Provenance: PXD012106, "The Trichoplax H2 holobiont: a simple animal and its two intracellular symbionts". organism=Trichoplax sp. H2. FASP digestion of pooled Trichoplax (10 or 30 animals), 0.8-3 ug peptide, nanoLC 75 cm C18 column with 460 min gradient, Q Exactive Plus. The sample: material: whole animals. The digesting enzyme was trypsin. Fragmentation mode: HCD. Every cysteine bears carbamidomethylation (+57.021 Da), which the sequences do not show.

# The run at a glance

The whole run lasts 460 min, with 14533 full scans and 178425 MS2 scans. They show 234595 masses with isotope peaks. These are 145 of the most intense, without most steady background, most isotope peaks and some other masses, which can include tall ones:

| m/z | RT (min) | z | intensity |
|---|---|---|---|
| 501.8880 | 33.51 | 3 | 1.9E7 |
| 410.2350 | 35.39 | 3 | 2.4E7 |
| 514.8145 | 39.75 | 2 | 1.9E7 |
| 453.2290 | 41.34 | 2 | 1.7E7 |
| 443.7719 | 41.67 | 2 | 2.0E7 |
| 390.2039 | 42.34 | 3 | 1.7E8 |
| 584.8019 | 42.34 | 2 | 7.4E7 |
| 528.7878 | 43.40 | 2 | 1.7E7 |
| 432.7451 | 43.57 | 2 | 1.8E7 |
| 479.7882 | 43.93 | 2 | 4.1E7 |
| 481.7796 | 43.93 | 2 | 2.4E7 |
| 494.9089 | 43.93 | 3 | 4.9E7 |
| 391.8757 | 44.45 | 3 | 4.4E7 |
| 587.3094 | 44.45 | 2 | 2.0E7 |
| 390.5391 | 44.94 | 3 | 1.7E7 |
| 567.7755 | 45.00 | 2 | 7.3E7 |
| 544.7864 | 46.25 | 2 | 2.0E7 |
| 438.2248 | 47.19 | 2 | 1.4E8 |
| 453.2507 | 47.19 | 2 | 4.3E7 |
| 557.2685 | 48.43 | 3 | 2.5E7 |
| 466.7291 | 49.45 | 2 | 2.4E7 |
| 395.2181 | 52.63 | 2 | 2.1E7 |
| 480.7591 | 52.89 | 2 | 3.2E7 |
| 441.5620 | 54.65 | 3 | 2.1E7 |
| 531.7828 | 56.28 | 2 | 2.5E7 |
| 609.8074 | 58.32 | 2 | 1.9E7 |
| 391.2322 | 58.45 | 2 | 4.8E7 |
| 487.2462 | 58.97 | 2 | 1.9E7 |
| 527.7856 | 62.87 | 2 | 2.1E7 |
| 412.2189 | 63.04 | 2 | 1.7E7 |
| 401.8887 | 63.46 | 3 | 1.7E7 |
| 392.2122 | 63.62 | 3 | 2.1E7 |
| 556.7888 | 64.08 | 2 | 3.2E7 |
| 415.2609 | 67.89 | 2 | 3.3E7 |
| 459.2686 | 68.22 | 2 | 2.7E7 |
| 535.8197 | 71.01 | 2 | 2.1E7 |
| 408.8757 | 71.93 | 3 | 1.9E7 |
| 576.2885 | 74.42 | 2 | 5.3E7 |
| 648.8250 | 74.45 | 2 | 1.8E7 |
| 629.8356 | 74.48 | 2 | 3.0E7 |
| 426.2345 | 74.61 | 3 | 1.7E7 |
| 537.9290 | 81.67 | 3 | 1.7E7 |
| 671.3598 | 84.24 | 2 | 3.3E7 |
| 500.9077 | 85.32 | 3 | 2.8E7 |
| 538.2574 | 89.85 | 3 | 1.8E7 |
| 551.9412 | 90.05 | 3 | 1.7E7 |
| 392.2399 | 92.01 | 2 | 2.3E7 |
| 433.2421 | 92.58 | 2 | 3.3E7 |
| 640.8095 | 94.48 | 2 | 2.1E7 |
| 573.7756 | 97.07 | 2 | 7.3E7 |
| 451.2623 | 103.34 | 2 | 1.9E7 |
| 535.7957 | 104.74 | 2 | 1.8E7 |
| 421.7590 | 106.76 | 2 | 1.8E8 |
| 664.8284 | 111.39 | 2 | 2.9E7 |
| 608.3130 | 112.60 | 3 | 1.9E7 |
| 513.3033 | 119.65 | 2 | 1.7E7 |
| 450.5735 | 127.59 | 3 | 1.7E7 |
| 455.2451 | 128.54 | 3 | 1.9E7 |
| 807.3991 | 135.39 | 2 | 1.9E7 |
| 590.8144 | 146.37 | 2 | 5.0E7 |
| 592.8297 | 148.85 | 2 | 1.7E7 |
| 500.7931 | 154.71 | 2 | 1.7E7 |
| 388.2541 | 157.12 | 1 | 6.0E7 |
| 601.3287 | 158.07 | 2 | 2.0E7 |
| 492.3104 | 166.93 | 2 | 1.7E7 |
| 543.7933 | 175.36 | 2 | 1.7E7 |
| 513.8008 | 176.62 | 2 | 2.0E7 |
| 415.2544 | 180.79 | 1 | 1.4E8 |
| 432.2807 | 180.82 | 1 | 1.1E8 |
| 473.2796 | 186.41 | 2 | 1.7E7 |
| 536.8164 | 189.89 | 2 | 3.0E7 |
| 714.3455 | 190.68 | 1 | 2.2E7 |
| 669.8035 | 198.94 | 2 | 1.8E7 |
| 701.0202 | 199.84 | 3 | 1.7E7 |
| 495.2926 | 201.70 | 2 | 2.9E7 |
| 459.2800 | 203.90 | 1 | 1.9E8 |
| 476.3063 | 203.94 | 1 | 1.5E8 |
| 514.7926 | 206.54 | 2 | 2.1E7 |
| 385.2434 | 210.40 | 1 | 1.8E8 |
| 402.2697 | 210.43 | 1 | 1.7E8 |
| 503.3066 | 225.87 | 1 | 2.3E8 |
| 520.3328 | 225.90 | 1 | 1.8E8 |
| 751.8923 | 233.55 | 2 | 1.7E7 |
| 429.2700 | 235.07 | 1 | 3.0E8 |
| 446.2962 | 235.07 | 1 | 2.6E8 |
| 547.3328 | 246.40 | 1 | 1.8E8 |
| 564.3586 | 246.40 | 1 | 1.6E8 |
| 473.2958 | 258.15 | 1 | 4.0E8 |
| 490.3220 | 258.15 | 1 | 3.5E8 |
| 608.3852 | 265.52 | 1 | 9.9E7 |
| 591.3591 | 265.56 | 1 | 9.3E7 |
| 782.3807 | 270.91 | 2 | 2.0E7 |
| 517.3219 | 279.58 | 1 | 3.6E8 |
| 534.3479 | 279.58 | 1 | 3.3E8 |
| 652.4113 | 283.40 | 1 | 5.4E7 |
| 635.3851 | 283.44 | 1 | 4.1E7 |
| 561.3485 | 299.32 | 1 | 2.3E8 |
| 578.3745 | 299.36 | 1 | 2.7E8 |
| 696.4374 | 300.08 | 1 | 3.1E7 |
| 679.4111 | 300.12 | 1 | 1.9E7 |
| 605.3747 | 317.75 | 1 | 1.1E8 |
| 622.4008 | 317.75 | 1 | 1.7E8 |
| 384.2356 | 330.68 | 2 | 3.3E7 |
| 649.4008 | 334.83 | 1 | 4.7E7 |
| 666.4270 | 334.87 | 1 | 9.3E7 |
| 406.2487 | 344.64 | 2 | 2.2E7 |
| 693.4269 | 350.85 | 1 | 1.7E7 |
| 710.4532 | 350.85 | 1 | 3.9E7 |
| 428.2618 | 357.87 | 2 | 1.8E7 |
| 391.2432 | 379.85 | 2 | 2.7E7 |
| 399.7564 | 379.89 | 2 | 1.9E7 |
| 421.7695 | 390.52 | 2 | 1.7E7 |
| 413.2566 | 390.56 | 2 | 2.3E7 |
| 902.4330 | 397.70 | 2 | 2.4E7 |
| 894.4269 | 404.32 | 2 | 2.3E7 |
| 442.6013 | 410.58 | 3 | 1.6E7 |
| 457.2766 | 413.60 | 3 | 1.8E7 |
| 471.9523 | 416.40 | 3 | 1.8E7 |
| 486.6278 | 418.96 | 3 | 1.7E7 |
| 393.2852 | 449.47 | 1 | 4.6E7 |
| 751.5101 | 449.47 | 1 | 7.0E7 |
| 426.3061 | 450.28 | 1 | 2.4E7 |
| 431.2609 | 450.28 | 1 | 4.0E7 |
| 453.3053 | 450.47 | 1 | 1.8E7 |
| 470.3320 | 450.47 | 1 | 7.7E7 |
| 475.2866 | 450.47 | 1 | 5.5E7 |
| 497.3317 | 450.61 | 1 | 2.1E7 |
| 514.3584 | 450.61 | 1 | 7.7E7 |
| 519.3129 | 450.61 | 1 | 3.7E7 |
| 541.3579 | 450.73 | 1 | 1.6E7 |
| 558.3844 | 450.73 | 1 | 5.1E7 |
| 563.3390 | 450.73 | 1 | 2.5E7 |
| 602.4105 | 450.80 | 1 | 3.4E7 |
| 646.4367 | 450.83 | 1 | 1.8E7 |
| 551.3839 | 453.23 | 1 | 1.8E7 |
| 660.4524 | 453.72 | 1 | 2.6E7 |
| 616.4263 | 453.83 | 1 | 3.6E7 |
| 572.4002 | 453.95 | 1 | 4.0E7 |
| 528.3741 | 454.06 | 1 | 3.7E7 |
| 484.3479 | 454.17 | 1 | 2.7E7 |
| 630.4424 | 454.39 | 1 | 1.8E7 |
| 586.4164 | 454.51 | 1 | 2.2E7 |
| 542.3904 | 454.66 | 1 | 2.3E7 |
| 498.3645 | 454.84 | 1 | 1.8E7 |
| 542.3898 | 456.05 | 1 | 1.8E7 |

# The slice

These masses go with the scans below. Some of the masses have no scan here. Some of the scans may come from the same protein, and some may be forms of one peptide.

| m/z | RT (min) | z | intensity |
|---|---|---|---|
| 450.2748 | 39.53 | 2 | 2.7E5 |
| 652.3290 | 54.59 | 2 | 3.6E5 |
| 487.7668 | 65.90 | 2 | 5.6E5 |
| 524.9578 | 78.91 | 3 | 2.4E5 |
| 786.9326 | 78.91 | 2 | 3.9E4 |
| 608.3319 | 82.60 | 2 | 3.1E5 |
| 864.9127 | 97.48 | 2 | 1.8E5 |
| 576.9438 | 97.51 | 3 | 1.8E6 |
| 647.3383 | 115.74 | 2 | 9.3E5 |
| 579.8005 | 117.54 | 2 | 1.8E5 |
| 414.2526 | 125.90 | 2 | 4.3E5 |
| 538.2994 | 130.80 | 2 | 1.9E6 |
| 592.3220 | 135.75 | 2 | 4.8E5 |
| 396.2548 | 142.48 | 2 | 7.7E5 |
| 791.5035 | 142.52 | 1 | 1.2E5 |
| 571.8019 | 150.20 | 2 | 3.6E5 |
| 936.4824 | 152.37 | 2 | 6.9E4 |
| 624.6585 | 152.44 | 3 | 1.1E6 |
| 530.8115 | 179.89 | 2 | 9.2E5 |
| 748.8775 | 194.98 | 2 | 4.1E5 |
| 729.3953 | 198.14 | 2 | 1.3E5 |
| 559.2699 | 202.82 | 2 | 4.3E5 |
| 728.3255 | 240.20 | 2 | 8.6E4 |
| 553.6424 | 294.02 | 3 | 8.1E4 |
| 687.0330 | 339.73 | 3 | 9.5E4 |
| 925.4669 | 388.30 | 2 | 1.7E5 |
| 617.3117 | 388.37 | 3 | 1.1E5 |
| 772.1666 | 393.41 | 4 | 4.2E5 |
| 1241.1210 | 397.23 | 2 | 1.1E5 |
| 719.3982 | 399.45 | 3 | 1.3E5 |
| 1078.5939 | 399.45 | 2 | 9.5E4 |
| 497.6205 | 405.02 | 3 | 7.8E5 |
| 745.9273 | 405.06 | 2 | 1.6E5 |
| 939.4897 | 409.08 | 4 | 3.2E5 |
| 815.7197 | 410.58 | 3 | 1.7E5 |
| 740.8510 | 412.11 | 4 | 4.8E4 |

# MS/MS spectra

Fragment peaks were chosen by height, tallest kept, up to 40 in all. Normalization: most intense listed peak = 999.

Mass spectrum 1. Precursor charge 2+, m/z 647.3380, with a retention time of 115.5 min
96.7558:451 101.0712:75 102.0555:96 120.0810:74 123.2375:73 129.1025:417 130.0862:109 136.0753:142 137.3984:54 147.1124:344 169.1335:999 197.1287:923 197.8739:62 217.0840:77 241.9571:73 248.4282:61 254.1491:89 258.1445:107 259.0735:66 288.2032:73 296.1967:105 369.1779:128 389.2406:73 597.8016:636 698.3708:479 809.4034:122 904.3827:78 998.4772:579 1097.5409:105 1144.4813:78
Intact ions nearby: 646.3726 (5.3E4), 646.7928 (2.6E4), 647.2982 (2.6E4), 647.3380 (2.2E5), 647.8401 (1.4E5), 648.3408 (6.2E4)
Candidate sequences:
1. VPVGDQPPDIEK (99%)
Protein: dynamin GTPase (TRIADDRAFT_20368, B3RIM2, Trichoplax adhaerens)
Peak annotations: 147.1124 -> y1 | 389.2406 -> y3 | 698.3708 -> y6 | 998.4772 -> y9 | 1097.5409 -> y10 | 597.8016 -> y11^2 | 197.1287 -> b2 | 296.1967 -> b3 | 129.1025 -> y1-H2O | 130.0862 -> y1-NH3 | 258.1445 -> y2-H2O | 809.4034 -> y7-NH3 | 169.1335 -> a2 | 254.1491 -> int. PVG | 369.1779 -> int. PVGD | 101.0712 -> imm(Q) | 102.0555 -> imm(E)

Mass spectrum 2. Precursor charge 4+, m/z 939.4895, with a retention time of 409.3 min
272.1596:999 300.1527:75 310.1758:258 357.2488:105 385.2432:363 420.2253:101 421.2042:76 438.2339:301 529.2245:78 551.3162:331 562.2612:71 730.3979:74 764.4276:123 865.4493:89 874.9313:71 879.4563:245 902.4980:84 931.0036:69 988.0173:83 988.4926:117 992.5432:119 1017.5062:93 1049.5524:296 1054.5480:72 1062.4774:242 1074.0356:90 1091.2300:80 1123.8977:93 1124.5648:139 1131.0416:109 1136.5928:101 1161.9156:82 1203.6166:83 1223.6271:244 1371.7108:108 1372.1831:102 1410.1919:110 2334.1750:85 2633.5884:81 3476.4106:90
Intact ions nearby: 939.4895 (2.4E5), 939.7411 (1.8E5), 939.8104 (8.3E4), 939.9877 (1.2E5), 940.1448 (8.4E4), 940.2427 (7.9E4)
Candidate sequences:
1. SAIIVDAENVVLTHGLTHFLDGDLSSGIDNVIQYK isolated at M+1 (85%)
Protein: Uncharacterized protein (TRIADDRAFT_62513, B3SE08, Trichoplax adhaerens)
Peak annotations: 310.1758 -> y2 | 438.2339 -> y3 | 551.3162 -> y4 | 764.4276 -> y6 | 879.4563 -> y7 | 992.5432 -> y8 | 1049.5524 -> y9 | 1136.5928 -> y10 | 1223.6271 -> y11 | 1371.7108 -> y25^2 | 1123.8977 -> y31^3 | 272.1596 -> b3 | 385.2432 -> b4 | 420.2253 -> y3-H2O | 421.2042 -> y3-NH3 | 357.2488 -> a4

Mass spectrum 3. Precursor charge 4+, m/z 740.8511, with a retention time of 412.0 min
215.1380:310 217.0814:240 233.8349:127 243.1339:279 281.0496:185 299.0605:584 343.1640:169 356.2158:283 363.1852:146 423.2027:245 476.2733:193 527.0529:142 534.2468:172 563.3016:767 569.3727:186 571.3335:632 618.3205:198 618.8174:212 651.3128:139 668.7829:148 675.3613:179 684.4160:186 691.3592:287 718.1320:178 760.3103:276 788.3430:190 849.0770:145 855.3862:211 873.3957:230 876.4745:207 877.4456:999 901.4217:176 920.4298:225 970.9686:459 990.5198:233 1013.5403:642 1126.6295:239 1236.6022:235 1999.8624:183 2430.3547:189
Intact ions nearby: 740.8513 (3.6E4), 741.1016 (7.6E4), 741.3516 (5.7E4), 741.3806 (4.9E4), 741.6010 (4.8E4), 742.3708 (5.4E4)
Candidate sequences:
1. FLHCDSIFTDFNDIMVEITKETER (90%)
Protein: dynamin GTPase (TRIADDRAFT_20368, B3RIM2, Trichoplax adhaerens)
Peak annotations: 534.2468 -> y4 | 876.4745 -> y7 | 618.3205 -> y10^2 | 970.9686 -> y16^2 | 760.3103 -> b6 | 873.3957 -> b7 | 855.3862 -> b7-H2O | 618.8174 -> y10^2+i
Another precursor seems to contribute: ELLLDDVLPWLR, charge 2, m/z 741.42; its peaks: 243.1339 -> b2 | 356.2158 -> b3 | 571.3335 -> y4 | 684.4160 -> y5 | 1013.5403 -> y8 | 1126.6295 -> y9

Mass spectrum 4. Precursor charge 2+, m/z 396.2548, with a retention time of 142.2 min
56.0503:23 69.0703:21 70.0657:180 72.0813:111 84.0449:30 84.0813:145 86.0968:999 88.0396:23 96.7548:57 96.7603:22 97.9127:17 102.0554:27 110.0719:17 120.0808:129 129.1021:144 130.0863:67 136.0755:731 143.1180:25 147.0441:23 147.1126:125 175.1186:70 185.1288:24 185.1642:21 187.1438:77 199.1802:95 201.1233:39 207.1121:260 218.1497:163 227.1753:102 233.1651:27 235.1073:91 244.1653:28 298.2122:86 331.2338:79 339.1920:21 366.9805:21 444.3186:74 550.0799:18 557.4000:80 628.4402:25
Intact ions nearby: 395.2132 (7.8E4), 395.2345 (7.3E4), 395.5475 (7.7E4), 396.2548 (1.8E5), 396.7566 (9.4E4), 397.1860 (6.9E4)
Candidate sequences:
1. YAILIAK (99%)
Protein: Uncharacterized protein (TRIADDRAFT_62513, B3SE08, Trichoplax adhaerens)
Peak annotations: 147.1126 -> y1 | 218.1497 -> y2 | 331.2338 -> y3 | 444.3186 -> y4 | 557.4000 -> y5 | 628.4402 -> y6 | 235.1073 -> b2 | 129.1021 -> y1-H2O | 130.0863 -> y1-NH3 | 201.1233 -> y2-NH3 | 207.1121 -> a2 | 185.1288 -> int. AI | 199.1802 -> int. IL-CO | 227.1753 -> int. IL | 298.2122 -> int. AIL | 84.0813 -> imm(K-NH3) | 86.0968 -> imm(L/I) | 136.0755 -> imm(Y)

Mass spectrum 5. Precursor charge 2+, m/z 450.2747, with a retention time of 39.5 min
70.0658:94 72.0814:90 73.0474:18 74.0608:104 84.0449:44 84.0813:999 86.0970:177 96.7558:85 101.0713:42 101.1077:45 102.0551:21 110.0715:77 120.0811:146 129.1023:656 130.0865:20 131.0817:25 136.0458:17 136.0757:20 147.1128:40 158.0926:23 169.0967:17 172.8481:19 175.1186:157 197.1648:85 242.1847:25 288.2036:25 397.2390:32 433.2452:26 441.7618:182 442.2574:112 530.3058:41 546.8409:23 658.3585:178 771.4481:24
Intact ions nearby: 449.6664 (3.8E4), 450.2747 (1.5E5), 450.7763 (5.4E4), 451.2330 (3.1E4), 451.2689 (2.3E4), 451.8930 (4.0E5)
Candidate sequences:
1. KLQNQLR (90%)
Protein: EF-hand domain-containing protein (TRIADDRAFT_51942, B3RLA9, Trichoplax adhaerens)
Peak annotations: 175.1186 -> y1 | 288.2036 -> y2 | 530.3058 -> y4 | 658.3585 -> y5 | 771.4481 -> y6 | 242.1847 -> b2 | 158.0926 -> y1-NH3 | 101.1077 -> a1 | 441.7618 -> p-NH3^2 | 84.0449 -> imm(Q-NH3) | 84.0813 -> imm(K-NH3) | 86.0970 -> imm(L/I) | 101.0713 -> imm(Q)

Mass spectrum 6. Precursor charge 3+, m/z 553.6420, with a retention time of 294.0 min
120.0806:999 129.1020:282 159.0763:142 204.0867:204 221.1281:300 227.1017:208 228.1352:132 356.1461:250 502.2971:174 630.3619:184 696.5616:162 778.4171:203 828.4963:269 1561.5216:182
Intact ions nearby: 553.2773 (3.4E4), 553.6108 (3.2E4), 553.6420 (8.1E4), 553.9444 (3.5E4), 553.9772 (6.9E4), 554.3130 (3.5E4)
Candidate sequences:
1. ASPISDFIVVQLNQK (90%)
Protein: Uncharacterized protein (TRIADDRAFT_62513, B3SE08, Trichoplax adhaerens)
Peak annotations: 502.2971 -> y4 | 630.3619 -> y5 | 828.4963 -> y7 | 159.0763 -> b2 | 129.1020 -> y1-H2O | 228.1352 -> a3 | 120.0806 -> imm(F)

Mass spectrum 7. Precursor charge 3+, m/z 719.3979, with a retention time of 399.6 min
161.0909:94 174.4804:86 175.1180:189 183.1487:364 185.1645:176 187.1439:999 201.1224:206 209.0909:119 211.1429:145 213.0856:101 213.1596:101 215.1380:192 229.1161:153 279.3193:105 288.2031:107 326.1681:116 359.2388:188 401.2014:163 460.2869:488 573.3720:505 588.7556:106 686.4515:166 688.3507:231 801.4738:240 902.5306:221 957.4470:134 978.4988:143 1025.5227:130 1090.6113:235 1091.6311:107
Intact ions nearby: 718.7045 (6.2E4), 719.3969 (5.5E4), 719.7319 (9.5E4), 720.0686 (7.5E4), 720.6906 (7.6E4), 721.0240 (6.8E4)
Candidate sequences:
1. TLEGIDPLGGLSTTDILTAIR (99%)
Protein: dynamin GTPase (TRIADDRAFT_20368, B3RIM2, Trichoplax adhaerens)
Peak annotations: 175.1180 -> y1 | 288.2031 -> y2 | 359.2388 -> y3 | 460.2869 -> y4 | 573.3720 -> y5 | 686.4515 -> y6 | 801.4738 -> y7 | 902.5306 -> y8 | 1090.6113 -> y10 | 215.1380 -> b2 | 401.2014 -> b4 | 326.1681 -> b3-H2O | 187.1439 -> a2 | 183.1487 -> int. PL-CO | 201.1224 -> int. LS | 211.1429 -> int. PL | 213.0856 -> int. DP | 229.1161 -> int. ID

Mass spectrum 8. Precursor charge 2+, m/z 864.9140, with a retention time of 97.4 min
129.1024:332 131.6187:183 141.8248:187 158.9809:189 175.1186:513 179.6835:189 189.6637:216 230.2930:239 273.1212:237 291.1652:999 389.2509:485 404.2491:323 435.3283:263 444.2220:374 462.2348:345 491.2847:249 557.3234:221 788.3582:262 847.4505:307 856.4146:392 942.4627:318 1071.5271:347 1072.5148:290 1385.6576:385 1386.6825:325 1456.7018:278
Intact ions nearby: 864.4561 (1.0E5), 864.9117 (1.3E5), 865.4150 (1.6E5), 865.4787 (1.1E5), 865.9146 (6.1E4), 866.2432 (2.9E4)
Candidate sequences:
1. GSQAGEKEFYQDTIR (90%)
Protein: Uncharacterized protein (TRIADDRAFT_62513, B3SE08, Trichoplax adhaerens)
Peak annotations: 175.1186 -> y1 | 389.2509 -> y3 | 942.4627 -> y7 | 1071.5271 -> y8 | 1385.6576 -> y11 | 1456.7018 -> y12 | 273.1212 -> b3 | 856.4146 -> p-NH3^2

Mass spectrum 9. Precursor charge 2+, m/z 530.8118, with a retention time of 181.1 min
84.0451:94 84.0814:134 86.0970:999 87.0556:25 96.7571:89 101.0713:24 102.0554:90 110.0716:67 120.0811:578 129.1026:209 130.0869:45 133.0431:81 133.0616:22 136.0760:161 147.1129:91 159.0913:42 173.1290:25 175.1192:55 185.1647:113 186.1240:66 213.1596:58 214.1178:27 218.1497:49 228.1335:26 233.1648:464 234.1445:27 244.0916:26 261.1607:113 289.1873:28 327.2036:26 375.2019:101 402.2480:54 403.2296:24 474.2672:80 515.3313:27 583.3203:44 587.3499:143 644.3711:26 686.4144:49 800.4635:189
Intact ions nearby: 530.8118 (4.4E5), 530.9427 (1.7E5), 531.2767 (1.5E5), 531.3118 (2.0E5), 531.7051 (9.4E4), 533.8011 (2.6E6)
Candidate sequences:
1. FINVLANAAK (99%)
Protein: Uncharacterized protein (TRIADDRAFT_62513, B3SE08, Trichoplax adhaerens)
Peak annotations: 147.1129 -> y1 | 218.1497 -> y2 | 289.1873 -> y3 | 403.2296 -> y4 | 686.4144 -> y7 | 800.4635 -> y8 | 261.1607 -> b2 | 375.2019 -> b3 | 474.2672 -> b4 | 587.3499 -> b5 | 129.1026 -> y1-H2O | 130.0869 -> y1-NH3 | 233.1648 -> a2 | 185.1647 -> int. VL-CO | 186.1240 -> int. NV-CO | 213.1596 -> int. VL | 214.1178 -> int. NV | 228.1335 -> int. IN | 327.2036 -> int. INV | 84.0814 -> imm(K-NH3) | 86.0970 -> imm(L/I) | 87.0556 -> imm(N) | 120.0811 -> imm(F)

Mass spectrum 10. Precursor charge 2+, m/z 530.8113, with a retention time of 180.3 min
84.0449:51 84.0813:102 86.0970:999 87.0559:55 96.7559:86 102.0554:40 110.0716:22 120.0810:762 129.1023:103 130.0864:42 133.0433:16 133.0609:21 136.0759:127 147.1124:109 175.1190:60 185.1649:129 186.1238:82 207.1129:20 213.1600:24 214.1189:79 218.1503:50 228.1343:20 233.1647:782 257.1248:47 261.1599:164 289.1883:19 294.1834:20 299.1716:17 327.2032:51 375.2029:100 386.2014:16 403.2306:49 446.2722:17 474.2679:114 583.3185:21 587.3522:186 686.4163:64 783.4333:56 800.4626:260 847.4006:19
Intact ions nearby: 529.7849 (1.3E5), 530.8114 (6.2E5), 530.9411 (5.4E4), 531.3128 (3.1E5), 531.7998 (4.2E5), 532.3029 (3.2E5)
Same precursor as scan 9. Shared peaks include scan 9's b4, b5, y1, y2, y3, y4, y7 and y8.
Candidate sequences:
1. FINVLANAAK (99%)
Protein: Uncharacterized protein (TRIADDRAFT_62513, B3SE08, Trichoplax adhaerens)
Peak annotations: 147.1124 -> y1 | 218.1503 -> y2 | 289.1883 -> y3 | 403.2306 -> y4 | 294.1834 -> y6^2 | 686.4163 -> y7 | 800.4626 -> y8 | 261.1599 -> b2 | 375.2029 -> b3 | 474.2679 -> b4 | 587.3522 -> b5 | 129.1023 -> y1-H2O | 130.0864 -> y1-NH3 | 386.2014 -> y4-NH3 | 783.4333 -> y8-NH3 | 233.1647 -> a2 | 185.1649 -> int. VL-CO | 186.1238 -> int. NV-CO | 213.1600 -> int. VL | 214.1189 -> int. NV | 228.1343 -> int. IN | 257.1248 -> int. ANA | 299.1716 -> int. LAN | 327.2032 -> int. INV | 84.0813 -> imm(K-NH3) | 86.0970 -> imm(L/I) | 87.0559 -> imm(N) | 120.0810 -> imm(F)

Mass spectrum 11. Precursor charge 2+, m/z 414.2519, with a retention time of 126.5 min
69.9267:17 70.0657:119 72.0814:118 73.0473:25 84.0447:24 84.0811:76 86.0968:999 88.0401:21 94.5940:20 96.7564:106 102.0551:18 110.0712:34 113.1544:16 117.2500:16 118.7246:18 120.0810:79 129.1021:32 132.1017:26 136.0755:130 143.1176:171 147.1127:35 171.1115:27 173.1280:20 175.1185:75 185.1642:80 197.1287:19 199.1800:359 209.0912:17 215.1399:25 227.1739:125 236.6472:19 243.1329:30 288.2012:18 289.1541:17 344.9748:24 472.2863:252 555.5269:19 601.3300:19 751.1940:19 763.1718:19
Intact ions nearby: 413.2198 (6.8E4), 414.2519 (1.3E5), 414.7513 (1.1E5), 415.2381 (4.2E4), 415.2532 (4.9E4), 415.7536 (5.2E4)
Candidate sequences:
1. LLEPSLR (85%)
Protein: dynamin GTPase (TRIADDRAFT_20368, B3RIM2, Trichoplax adhaerens)
Peak annotations: 175.1185 -> y1 | 288.2012 -> y2 | 472.2863 -> y4 | 236.6472 -> y4^2 | 601.3300 -> y5 | 227.1739 -> b2 | 199.1800 -> a2 | 215.1399 -> int. LE-CO | 243.1329 -> int. LE | 70.0657 -> imm(P) | 84.0447 -> imm(E-H2O) | 86.0968 -> imm(L/I) | 102.0551 -> imm(E)

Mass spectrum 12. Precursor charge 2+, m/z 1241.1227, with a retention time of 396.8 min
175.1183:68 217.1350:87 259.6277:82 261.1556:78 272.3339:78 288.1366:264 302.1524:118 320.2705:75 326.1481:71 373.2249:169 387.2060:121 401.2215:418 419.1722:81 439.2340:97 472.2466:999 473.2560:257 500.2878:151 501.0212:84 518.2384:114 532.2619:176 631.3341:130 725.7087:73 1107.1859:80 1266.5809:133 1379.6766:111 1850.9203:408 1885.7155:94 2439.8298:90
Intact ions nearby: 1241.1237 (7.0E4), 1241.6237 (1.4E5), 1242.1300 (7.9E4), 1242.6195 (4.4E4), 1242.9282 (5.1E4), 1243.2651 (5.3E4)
Candidate sequences:
1. VGMIVMPGIYDLDDTLYIPNNK (90%)
Protein: Uncharacterized protein (TRIADDRAFT_62513, B3SE08, Trichoplax adhaerens)
Peak annotations: 261.1556 -> y2 | 472.2466 -> y4 | 1850.9203 -> y16 | 288.1366 -> b3 | 401.2215 -> b4 | 500.2878 -> b5 | 631.3341 -> b6 | 373.2249 -> a4 | 302.1524 -> int. GMI | 326.1481 -> int. PNN

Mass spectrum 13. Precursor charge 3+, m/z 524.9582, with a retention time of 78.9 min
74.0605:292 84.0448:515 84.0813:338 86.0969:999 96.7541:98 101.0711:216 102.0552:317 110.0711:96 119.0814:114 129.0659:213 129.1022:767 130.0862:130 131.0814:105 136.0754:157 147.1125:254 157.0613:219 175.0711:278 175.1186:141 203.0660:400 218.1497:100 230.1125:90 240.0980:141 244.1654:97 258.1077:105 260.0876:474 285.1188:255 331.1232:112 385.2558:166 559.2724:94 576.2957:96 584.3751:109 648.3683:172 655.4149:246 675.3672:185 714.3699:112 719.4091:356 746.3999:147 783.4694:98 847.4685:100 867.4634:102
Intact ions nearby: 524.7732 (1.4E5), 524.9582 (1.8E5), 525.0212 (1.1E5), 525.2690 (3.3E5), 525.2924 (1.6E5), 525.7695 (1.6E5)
Candidate sequences:
1. TQKVEQLAVQETAK (99%)
Protein: EF-hand domain-containing protein (TRIADDRAFT_51942, B3RLA9, Trichoplax adhaerens)
Peak annotations: 147.1125 -> y1 | 74.0605 -> y1^2 | 218.1497 -> y2 | 576.2957 -> y5 | 675.3672 -> y6 | 746.3999 -> y7 | 230.1125 -> b2 | 714.3699 -> b6 | 129.1022 -> y1-H2O | 130.0862 -> y1-NH3 | 559.2724 -> y5-NH3 | 84.0448 -> imm(E-H2O) | 84.0813 -> imm(K-NH3) | 86.0969 -> imm(L/I) | 101.0711 -> imm(Q) | 102.0552 -> imm(E)
Another precursor seems to contribute: SDGAAAVM[Oxidation]LAK, charge 2, m/z 525.27; its peaks: 203.0660 -> b2 | 260.0876 -> b3 | 331.1232 -> b4 | 648.3683 -> y6 | 719.4091 -> y7 | 847.4685 -> y9

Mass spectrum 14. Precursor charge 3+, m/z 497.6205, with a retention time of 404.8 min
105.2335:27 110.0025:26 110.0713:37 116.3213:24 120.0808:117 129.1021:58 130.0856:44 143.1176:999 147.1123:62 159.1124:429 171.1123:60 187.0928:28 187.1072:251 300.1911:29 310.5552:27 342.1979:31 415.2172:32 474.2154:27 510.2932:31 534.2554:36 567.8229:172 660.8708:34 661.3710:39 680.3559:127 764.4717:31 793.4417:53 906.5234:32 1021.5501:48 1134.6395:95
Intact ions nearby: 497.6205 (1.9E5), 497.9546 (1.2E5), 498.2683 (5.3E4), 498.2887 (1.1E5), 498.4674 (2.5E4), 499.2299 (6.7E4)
Candidate sequences:
1. GISVLDIIKEFEK (99%)
Protein: UDP-glucose 4-epimerase (TRIADDRAFT_57929, B3S253, Trichoplax adhaerens)
Peak annotations: 147.1123 -> y1 | 680.3559 -> y5 | 793.4417 -> y6 | 906.5234 -> y7 | 1021.5501 -> y8 | 1134.6395 -> y9 | 567.8229 -> y9^2 | 660.8708 -> y11^2 | 171.1123 -> b2 | 129.1021 -> y1-H2O | 130.0856 -> y1-NH3 | 534.2554 -> y4-H2O | 143.1176 -> a2 | 159.1124 -> int. SV-CO | 187.1072 -> int. SV | 300.1911 -> int. ISV | 342.1979 -> int. LDI | 415.2172 -> int. SVLD | 120.0808 -> imm(F) | 661.3710 -> y11^2+i

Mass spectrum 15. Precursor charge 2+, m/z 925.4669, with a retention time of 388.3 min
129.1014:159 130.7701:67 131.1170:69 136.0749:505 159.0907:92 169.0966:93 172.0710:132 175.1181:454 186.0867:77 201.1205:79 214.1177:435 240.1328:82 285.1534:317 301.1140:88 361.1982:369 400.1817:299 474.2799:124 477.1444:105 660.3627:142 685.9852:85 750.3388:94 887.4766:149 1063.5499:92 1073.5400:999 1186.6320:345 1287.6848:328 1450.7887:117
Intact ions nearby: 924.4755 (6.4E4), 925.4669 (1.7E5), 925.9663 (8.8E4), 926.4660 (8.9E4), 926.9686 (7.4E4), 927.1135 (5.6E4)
Candidate sequences:
1. VNADYTIGENLWLWR (99%)
Protein: Uncharacterized protein (TRIADDRAFT_62513, B3SE08, Trichoplax adhaerens)
Peak annotations: 175.1181 -> y1 | 361.1982 -> y2 | 474.2799 -> y3 | 660.3627 -> y4 | 887.4766 -> y6 | 1073.5400 -> y8 | 1186.6320 -> y9 | 1287.6848 -> y10 | 214.1177 -> b2 | 285.1534 -> b3 | 400.1817 -> b4 | 186.0867 -> int. NA | 301.1140 -> int. NAD | 136.0749 -> imm(Y) | 159.0907 -> imm(W)

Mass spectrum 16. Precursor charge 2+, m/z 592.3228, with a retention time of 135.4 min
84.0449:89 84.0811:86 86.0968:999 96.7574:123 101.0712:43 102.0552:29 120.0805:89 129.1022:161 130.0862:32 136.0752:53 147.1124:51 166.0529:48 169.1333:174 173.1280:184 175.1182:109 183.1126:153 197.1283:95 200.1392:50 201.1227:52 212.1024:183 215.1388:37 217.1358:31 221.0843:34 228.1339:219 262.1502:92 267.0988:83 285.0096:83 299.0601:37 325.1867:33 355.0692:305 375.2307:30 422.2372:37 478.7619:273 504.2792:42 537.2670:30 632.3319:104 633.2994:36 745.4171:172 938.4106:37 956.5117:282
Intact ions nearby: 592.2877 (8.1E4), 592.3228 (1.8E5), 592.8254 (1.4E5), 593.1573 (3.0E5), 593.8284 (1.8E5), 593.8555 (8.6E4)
Candidate sequences:
1. INPNLQELSR (99%)
Protein: EF-hand domain-containing protein (TRIADDRAFT_51942, B3RLA9, Trichoplax adhaerens)
Peak annotations: 175.1182 -> y1 | 262.1502 -> y2 | 375.2307 -> y3 | 504.2792 -> y4 | 632.3319 -> y5 | 745.4171 -> y6 | 956.5117 -> y8 | 478.7619 -> y8^2 | 228.1339 -> b2 | 325.1867 -> b3 | 200.1392 -> a2 | 173.1280 -> int. LS-CO | 183.1126 -> int. LS-H2O | 201.1227 -> int. LS | 212.1024 -> int. NP | 84.0449 -> imm(E-H2O) | 86.0968 -> imm(L/I) | 101.0712 -> imm(Q) | 102.0552 -> imm(E)

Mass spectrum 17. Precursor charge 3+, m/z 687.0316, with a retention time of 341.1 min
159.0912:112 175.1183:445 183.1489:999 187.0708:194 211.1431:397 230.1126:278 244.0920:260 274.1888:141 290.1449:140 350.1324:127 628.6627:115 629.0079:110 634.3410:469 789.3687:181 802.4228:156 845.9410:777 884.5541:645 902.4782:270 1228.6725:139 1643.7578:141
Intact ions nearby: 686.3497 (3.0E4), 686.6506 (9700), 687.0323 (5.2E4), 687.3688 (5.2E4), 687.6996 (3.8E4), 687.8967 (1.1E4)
Candidate sequences:
1. ASPISDFIVVQLNQKEDR (90%)
Protein: Uncharacterized protein (TRIADDRAFT_62513, B3SE08, Trichoplax adhaerens)
Peak annotations: 175.1183 -> y1 | 290.1449 -> y2 | 1228.6725 -> y10 | 802.4228 -> y13^2 | 845.9410 -> y14^2 | 634.3410 -> y16^3 | 350.1324 -> int. SDF

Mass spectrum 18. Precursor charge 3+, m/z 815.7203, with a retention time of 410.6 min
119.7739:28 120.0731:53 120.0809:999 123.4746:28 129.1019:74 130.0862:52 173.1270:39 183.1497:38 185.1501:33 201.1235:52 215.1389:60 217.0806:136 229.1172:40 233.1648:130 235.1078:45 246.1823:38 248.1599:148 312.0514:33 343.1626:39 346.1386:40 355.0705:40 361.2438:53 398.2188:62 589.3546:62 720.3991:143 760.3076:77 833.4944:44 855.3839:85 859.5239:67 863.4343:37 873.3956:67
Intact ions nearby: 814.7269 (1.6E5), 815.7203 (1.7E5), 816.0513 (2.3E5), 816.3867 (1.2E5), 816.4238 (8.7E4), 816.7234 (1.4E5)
Compared with scan 3, the neutral mass is about 515.24 Da lighter. Recurring here: scan 3's b6 and b7. Moved by the same mass: that scan's y7 to 361.2438 (y3 here).
Candidate sequences:
1. FLHCDSIFTDFNDIMVEITK (90%)
Protein: dynamin GTPase (TRIADDRAFT_20368, B3RIM2, Trichoplax adhaerens)
Peak annotations: 248.1599 -> y2 | 361.2438 -> y3 | 589.3546 -> y5 | 720.3991 -> y6 | 398.2188 -> b3 | 760.3076 -> b6 | 873.3956 -> b7 | 129.1019 -> y1-H2O | 130.0862 -> y1-NH3 | 855.3839 -> b7-H2O | 233.1648 -> a2 | 173.1270 -> int. SI-CO | 201.1235 -> int. SI | 215.1389 -> int. IT | 217.0806 -> int. TD | 229.1172 -> int. DI | 343.1626 -> int. NDI | 120.0809 -> imm(F)

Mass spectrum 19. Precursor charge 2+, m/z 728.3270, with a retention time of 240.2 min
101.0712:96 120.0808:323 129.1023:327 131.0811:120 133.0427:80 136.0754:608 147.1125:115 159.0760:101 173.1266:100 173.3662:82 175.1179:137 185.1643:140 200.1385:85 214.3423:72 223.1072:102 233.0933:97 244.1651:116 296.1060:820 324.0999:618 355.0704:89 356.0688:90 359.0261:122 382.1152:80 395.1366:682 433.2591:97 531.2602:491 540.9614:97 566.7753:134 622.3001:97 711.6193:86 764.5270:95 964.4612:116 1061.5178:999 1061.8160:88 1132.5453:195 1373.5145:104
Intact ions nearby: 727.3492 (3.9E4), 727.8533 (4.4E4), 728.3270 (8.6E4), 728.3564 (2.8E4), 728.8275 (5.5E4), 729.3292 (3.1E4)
Candidate sequences:
1. CYAPGGLDNFWR (90%)
Protein: Uncharacterized protein (TRIADDRAFT_62513, B3SE08, Trichoplax adhaerens)
Peak annotations: 175.1179 -> y1 | 622.3001 -> y4 | 964.4612 -> y8 | 1061.5178 -> y9 | 531.2602 -> y9^2 | 1132.5453 -> y10 | 566.7753 -> y10^2 | 324.0999 -> b2 | 395.1366 -> b3 | 133.0427 -> a1 | 296.1060 -> a2 | 120.0808 -> imm(F) | 136.0754 -> imm(Y)

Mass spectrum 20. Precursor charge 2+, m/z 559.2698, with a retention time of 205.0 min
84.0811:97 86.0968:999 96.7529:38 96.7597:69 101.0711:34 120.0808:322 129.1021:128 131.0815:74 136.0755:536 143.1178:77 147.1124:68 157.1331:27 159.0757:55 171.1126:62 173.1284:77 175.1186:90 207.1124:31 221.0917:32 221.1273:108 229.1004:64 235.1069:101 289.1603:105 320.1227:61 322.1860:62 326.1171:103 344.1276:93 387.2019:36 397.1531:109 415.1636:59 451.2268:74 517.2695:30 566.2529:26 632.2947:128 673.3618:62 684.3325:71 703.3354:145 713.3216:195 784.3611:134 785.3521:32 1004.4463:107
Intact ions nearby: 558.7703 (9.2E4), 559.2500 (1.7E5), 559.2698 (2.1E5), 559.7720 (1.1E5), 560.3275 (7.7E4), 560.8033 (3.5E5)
Candidate sequences:
1. IGYAFDEFR (99%)
Protein: Uncharacterized protein (TRIADDRAFT_62513, B3SE08, Trichoplax adhaerens)
Peak annotations: 175.1186 -> y1 | 322.1860 -> y2 | 451.2268 -> y3 | 566.2529 -> y4 | 713.3216 -> y5 | 784.3611 -> y6 | 1004.4463 -> y8 | 171.1126 -> b2 | 387.2019 -> b4-H2O | 143.1178 -> a2 | 207.1124 -> int. YA-CO | 221.0917 -> int. GY | 235.1069 -> int. YA | 86.0968 -> imm(L/I) | 120.0808 -> imm(F) | 136.0755 -> imm(Y)

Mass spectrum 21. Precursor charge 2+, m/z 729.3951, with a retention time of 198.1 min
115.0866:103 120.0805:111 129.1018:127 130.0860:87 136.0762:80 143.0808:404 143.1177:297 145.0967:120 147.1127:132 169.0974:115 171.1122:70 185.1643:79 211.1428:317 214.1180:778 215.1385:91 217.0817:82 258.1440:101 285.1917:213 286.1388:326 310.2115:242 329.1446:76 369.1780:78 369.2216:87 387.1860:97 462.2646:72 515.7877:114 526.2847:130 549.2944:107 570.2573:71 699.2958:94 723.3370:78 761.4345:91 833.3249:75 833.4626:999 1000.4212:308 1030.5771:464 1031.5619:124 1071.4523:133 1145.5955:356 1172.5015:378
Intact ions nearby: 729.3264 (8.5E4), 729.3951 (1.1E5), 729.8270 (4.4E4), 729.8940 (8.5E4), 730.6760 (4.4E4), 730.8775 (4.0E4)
Candidate sequences:
1. AAAVDPTAIVSTDVK (99%)
Protein: Peptide deformylase (TRIADDRAFT_55505, B3RV29, Trichoplax adhaerens)
Peak annotations: 147.1127 -> y1 | 462.2646 -> y4 | 549.2944 -> y5 | 761.4345 -> y7 | 1030.5771 -> y10 | 515.7877 -> y10^2 | 1145.5955 -> y11 | 143.0808 -> b2 | 214.1180 -> b3 | 129.1018 -> y1-H2O | 130.0860 -> y1-NH3 | 115.0866 -> a2 | 286.1388 -> int. AVD

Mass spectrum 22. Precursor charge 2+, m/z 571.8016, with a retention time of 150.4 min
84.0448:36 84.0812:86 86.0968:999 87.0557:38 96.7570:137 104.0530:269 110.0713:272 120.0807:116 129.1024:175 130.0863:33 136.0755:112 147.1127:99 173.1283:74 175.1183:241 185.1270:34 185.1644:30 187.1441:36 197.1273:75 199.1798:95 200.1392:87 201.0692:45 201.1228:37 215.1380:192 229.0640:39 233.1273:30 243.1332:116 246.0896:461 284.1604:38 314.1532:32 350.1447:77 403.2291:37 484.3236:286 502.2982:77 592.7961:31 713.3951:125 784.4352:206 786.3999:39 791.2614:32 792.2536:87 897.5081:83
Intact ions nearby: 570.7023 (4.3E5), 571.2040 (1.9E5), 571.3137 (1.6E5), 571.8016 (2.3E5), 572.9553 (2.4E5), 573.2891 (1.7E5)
Candidate sequences:
1. MNIANDPVLR (99%)
Protein: Uncharacterized protein (TRIADDRAFT_62513, B3SE08, Trichoplax adhaerens)
Peak annotations: 175.1183 -> y1 | 484.3236 -> y4 | 713.3951 -> y6 | 784.4352 -> y7 | 897.5081 -> y8 | 246.0896 -> b2 | 229.0640 -> b2-NH3 | 185.1270 -> int. IA | 197.1273 -> int. PV | 86.0968 -> imm(L/I) | 87.0557 -> imm(N) | 104.0530 -> imm(M)

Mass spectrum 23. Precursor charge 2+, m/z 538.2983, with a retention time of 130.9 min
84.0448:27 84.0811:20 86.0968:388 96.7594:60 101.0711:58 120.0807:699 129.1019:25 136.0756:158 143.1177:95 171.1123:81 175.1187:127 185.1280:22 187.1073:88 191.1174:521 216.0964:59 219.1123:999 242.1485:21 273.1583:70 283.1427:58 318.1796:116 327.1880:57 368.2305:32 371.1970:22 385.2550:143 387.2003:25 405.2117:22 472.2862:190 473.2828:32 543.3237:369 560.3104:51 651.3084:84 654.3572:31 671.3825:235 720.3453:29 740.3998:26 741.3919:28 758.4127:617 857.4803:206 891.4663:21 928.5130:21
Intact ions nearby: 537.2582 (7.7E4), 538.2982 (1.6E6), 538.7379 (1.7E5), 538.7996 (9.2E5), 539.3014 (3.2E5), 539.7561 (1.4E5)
Candidate sequences:
1. FAVSQASPIR (99%)
Protein: Uncharacterized protein (TRIADDRAFT_62513, B3SE08, Trichoplax adhaerens)
Peak annotations: 175.1187 -> y1 | 385.2550 -> y3 | 472.2862 -> y4 | 543.3237 -> y5 | 671.3825 -> y6 | 758.4127 -> y7 | 857.4803 -> y8 | 928.5130 -> y9 | 219.1123 -> b2 | 318.1796 -> b3 | 405.2117 -> b4 | 368.2305 -> y3-NH3 | 654.3572 -> y6-NH3 | 327.1880 -> y6-H2O^2 | 740.3998 -> y7-H2O | 741.3919 -> y7-NH3 | 371.1970 -> y7-NH3^2 | 387.2003 -> b4-H2O | 191.1174 -> a2 | 143.1177 -> int. AV-CO | 171.1123 -> int. AV | 187.1073 -> int. VS | 216.0964 -> int. SQ | 84.0448 -> imm(Q-NH3) | 86.0968 -> imm(L/I) | 101.0711 -> imm(Q) | 120.0807 -> imm(F)

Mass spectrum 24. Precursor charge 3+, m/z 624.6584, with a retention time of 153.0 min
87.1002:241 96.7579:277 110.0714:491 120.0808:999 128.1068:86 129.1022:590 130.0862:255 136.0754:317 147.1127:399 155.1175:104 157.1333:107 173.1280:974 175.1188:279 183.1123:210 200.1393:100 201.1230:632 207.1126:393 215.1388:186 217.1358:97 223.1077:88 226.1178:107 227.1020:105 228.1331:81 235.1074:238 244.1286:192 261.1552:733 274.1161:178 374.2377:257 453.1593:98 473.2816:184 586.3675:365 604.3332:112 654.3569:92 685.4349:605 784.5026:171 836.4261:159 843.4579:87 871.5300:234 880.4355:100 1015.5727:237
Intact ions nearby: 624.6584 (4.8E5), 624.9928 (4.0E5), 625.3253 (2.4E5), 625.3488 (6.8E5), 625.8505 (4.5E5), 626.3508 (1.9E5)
Candidate sequences:
1. ISSYDVHNINNQLINK (90%)
Protein: Uncharacterized protein (TRIADDRAFT_62513, B3SE08, Trichoplax adhaerens)
Peak annotations: 147.1127 -> y1 | 261.1552 -> y2 | 374.2377 -> y3 | 843.4579 -> y7 | 604.3332 -> y10^2 | 836.4261 -> y14^2 | 201.1230 -> b2 | 129.1022 -> y1-H2O | 130.0862 -> y1-NH3 | 244.1286 -> y2-NH3 | 183.1123 -> b2-H2O | 173.1280 -> a2 | 200.1393 -> int. NI-CO | 228.1331 -> int. NI | 453.1593 -> int. SSYD | 110.0714 -> imm(H) | 136.0754 -> imm(Y)
Another precursor seems to contribute: FSGSSVVIVAQR, charge 2, m/z 625.35; its peaks: 175.1188 -> y1 | 235.1074 -> b2 | 473.2816 -> y4 | 586.3675 -> y5 | 685.4349 -> y6 | 784.5026 -> y7 | 871.5300 -> y8

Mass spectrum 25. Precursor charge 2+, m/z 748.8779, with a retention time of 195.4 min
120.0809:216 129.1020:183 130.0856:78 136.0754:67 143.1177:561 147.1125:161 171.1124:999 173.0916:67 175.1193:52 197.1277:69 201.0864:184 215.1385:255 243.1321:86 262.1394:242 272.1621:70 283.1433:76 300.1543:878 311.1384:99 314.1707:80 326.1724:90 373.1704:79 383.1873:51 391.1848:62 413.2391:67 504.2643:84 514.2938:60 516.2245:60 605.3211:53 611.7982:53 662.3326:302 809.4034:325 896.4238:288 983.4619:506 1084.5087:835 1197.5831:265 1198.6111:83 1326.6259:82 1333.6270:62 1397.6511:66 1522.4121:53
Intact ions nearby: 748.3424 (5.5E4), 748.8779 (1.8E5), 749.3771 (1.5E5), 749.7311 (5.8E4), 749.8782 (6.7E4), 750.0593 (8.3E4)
Candidate sequences: no confident match

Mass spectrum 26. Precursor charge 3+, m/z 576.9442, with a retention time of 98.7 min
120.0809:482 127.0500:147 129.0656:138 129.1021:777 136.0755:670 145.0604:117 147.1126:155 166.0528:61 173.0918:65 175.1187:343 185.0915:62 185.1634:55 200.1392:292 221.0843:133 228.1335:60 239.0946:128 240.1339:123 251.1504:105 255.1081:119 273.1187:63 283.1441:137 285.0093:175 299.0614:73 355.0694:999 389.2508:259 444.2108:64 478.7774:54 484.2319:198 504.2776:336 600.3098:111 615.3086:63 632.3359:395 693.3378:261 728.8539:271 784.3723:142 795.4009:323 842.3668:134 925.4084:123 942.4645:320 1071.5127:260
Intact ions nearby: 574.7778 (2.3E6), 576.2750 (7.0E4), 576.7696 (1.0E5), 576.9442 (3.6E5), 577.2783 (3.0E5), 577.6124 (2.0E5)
Same neutral mass as scan 8, at another charge. The peaks in common include that scan's b3, y1, y3, y7 and y8.
Candidate sequences:
1. GSQAGEKEFYQDTIR (99%)
Protein: Uncharacterized protein (TRIADDRAFT_62513, B3SE08, Trichoplax adhaerens)
Peak annotations: 175.1187 -> y1 | 389.2508 -> y3 | 504.2776 -> y4 | 632.3359 -> y5 | 795.4009 -> y6 | 942.4645 -> y7 | 1071.5127 -> y8 | 600.3098 -> y9^2 | 693.3378 -> y11^2 | 728.8539 -> y12^2 | 145.0604 -> b2 | 273.1187 -> b3 | 615.3086 -> y5-NH3 | 784.3723 -> y13-NH3^2 | 127.0500 -> b2-H2O | 255.1081 -> b3-H2O | 129.0656 -> int. AG | 444.2108 -> int. GEKE | 120.0809 -> imm(F) | 136.0755 -> imm(Y)

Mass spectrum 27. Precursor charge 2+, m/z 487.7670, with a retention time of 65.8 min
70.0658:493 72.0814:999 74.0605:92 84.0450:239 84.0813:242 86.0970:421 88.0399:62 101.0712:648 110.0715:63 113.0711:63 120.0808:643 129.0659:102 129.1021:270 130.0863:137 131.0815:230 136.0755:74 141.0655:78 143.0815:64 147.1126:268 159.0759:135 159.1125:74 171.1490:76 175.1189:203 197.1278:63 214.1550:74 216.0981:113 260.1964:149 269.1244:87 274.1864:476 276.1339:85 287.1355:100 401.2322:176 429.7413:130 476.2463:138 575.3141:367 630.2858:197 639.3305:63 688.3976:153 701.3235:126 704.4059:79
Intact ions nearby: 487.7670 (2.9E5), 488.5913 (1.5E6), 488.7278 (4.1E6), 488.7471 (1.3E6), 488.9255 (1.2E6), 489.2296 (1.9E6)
Candidate sequences:
1. ASQIVSDVR (99%)
Protein: dynamin GTPase (TRIADDRAFT_20368, B3RIM2, Trichoplax adhaerens)
Peak annotations: 175.1189 -> y1 | 274.1864 -> y2 | 476.2463 -> y4 | 575.3141 -> y5 | 688.3976 -> y6 | 159.0759 -> b2 | 287.1355 -> b3 | 141.0655 -> b2-H2O | 269.1244 -> b3-H2O | 131.0815 -> a2 | 216.0981 -> int. SQ | 72.0814 -> imm(V) | 84.0450 -> imm(Q-NH3) | 86.0970 -> imm(L/I) | 88.0399 -> imm(D) | 101.0712 -> imm(Q)

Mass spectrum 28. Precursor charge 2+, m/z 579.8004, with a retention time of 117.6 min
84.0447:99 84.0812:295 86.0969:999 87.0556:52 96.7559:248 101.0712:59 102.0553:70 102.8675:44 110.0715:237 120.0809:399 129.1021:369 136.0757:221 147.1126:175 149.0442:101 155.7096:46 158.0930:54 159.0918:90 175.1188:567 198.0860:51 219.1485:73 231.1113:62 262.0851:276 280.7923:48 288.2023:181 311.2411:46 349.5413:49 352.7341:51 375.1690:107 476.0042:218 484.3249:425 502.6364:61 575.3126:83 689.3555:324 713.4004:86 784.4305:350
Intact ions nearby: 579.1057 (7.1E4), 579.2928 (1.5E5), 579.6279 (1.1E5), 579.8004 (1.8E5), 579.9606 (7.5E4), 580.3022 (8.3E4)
Relative to scan 22, this peptide measures about 16.00 Da heavier. The peaks in common include scan 22's y1, y4, y6 and y7. Moved by the same mass: that scan's b2 to 262.0851.
Candidate sequences:
1. M[Oxidation]NIANDPVLR (99%)
Protein: Uncharacterized protein (TRIADDRAFT_62513, B3SE08, Trichoplax adhaerens)
Peak annotations: 175.1188 -> y1 | 288.2023 -> y2 | 484.3249 -> y4 | 713.4004 -> y6 | 784.4305 -> y7 | 262.0851 -> b2 | 375.1690 -> b3 | 158.0930 -> y1-NH3 | 198.0860 -> b2-CH4SO | 86.0969 -> imm(L/I) | 87.0556 -> imm(N)

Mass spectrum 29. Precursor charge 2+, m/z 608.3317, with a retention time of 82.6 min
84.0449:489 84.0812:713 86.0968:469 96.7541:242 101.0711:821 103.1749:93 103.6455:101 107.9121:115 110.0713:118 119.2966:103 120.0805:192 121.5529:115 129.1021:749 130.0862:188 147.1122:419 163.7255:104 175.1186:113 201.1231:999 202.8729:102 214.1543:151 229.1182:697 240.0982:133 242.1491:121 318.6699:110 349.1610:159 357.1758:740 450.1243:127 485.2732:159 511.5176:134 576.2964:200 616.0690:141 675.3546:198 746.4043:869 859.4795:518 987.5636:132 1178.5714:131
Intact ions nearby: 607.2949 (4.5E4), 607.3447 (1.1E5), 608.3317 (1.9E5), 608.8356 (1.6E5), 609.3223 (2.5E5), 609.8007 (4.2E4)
Compared with scan 13, this peptide measures about 357.20 Da lighter. The peaks in common include that scan's y1, y5, y6 and y7. Shifted by that mass: scan 13's b6 to 357.1758 (b3 here).
Candidate sequences:
1. VEQLAVQETAK (99%)
Protein: EF-hand domain-containing protein (TRIADDRAFT_51942, B3RLA9, Trichoplax adhaerens)
Peak annotations: 147.1122 -> y1 | 576.2964 -> y5 | 675.3546 -> y6 | 746.4043 -> y7 | 859.4795 -> y8 | 987.5636 -> y9 | 229.1182 -> b2 | 357.1758 -> b3 | 129.1021 -> y1-H2O | 130.0862 -> y1-NH3 | 485.2732 -> y9-H2O^2 | 201.1231 -> a2 | 214.1543 -> int. QL-CO | 242.1491 -> int. QL | 84.0449 -> imm(E-H2O) | 84.0812 -> imm(K-NH3) | 86.0968 -> imm(L/I) | 101.0711 -> imm(Q)

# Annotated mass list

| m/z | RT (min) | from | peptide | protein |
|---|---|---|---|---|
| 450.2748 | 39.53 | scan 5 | KLQNQLR | EF-hand domain-containing protein (B3RLA9) |
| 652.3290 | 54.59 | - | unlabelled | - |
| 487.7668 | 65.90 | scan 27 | ASQIVSDVR | dynamin GTPase (B3RIM2) |
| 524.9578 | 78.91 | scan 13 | TQKVEQLAVQETAK | EF-hand domain-containing protein (B3RLA9) |
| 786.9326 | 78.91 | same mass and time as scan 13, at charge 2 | TQKVEQLAVQETAK | EF-hand domain-containing protein (B3RLA9) |
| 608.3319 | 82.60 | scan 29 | VEQLAVQETAK | EF-hand domain-containing protein (B3RLA9) |
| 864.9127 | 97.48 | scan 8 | GSQAGEKEFYQDTIR | Uncharacterized protein (B3SE08) |
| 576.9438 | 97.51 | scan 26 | GSQAGEKEFYQDTIR | Uncharacterized protein (B3SE08) |
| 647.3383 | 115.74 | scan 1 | VPVGDQPPDIEK | dynamin GTPase (B3RIM2) |
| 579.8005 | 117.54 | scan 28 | M[Oxidation]NIANDPVLR | Uncharacterized protein (B3SE08) |
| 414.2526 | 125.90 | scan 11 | LLEPSLR | dynamin GTPase (B3RIM2) |
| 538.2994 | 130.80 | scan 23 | FAVSQASPIR | Uncharacterized protein (B3SE08) |
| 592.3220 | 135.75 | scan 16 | INPNLQELSR | EF-hand domain-containing protein (B3RLA9) |
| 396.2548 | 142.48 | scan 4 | YAILIAK | Uncharacterized protein (B3SE08) |
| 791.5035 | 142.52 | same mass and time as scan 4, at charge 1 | YAILIAK | Uncharacterized protein (B3SE08) |
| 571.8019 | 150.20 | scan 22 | MNIANDPVLR | Uncharacterized protein (B3SE08) |
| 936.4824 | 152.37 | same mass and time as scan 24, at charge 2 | ISSYDVHNINNQLINK | Uncharacterized protein (B3SE08) |
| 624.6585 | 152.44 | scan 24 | ISSYDVHNINNQLINK | Uncharacterized protein (B3SE08) |
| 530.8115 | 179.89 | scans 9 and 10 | FINVLANAAK | Uncharacterized protein (B3SE08) |
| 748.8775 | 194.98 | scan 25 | unlabelled | - |
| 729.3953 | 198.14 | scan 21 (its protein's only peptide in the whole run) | AAAVDPTAIVSTDVK | Peptide deformylase (B3RV29) (rests on one peptide) |
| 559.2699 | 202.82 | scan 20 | IGYAFDEFR | Uncharacterized protein (B3SE08) |
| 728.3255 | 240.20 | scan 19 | CYAPGGLDNFWR | Uncharacterized protein (B3SE08) |
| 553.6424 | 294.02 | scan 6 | ASPISDFIVVQLNQK | Uncharacterized protein (B3SE08) |
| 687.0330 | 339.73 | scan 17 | ASPISDFIVVQLNQKEDR | Uncharacterized protein (B3SE08) |
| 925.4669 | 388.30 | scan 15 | VNADYTIGENLWLWR | Uncharacterized protein (B3SE08) |
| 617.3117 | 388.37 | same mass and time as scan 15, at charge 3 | VNADYTIGENLWLWR | Uncharacterized protein (B3SE08) |
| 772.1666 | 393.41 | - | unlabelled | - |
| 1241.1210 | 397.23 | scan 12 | VGMIVMPGIYDLDDTLYIPNNK | Uncharacterized protein (B3SE08) |
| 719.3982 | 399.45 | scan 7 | TLEGIDPLGGLSTTDILTAIR | dynamin GTPase (B3RIM2) |
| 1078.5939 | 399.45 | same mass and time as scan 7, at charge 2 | TLEGIDPLGGLSTTDILTAIR | dynamin GTPase (B3RIM2) |
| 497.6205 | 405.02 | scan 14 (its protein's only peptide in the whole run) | GISVLDIIKEFEK | UDP-glucose 4-epimerase (B3S253) (rests on one peptide) |
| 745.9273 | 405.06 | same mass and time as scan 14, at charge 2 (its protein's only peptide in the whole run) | GISVLDIIKEFEK | UDP-glucose 4-epimerase (B3S253) (rests on one peptide) |
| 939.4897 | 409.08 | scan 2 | SAIIVDAENVVLTHGLTHFLDGDLSSGIDNVIQYK isolated at M+1 | Uncharacterized protein (B3SE08) |
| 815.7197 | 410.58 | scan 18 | FLHCDSIFTDFNDIMVEITK | dynamin GTPase (B3RIM2) |
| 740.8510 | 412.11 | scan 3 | FLHCDSIFTDFNDIMVEITKETER | dynamin GTPase (B3RIM2) |

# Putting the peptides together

- Scans 1, 3, 7, 11, 18 and 27: 6 peptides of dynamin GTPase (TRIADDRAFT_20368, B3RIM2, Trichoplax adhaerens). These scans cover residues 89-112, 148-159, 372-392, 419-425 and 655-663 of its 668 residues.
- Scans 2, 4, 6, 8, 9, 10, 12, 15, 17, 19, 20, 22, 23, 24, 26 and 28: 13 peptides of Uncharacterized protein (TRIADDRAFT_62513, B3SE08, Trichoplax adhaerens). These scans cover residues 74-80, 133-144, 151-170, 290-307, 310-347, 439-453, 460-469, 568-582, 585-619 and 637-645 of its 657 residues.
- Scans 5, 13, 16 and 29: 4 peptides of EF-hand domain-containing protein (TRIADDRAFT_51942, B3RLA9, Trichoplax adhaerens). These scans cover residues 29-42, 68-77 and 96-102 of its 347 residues.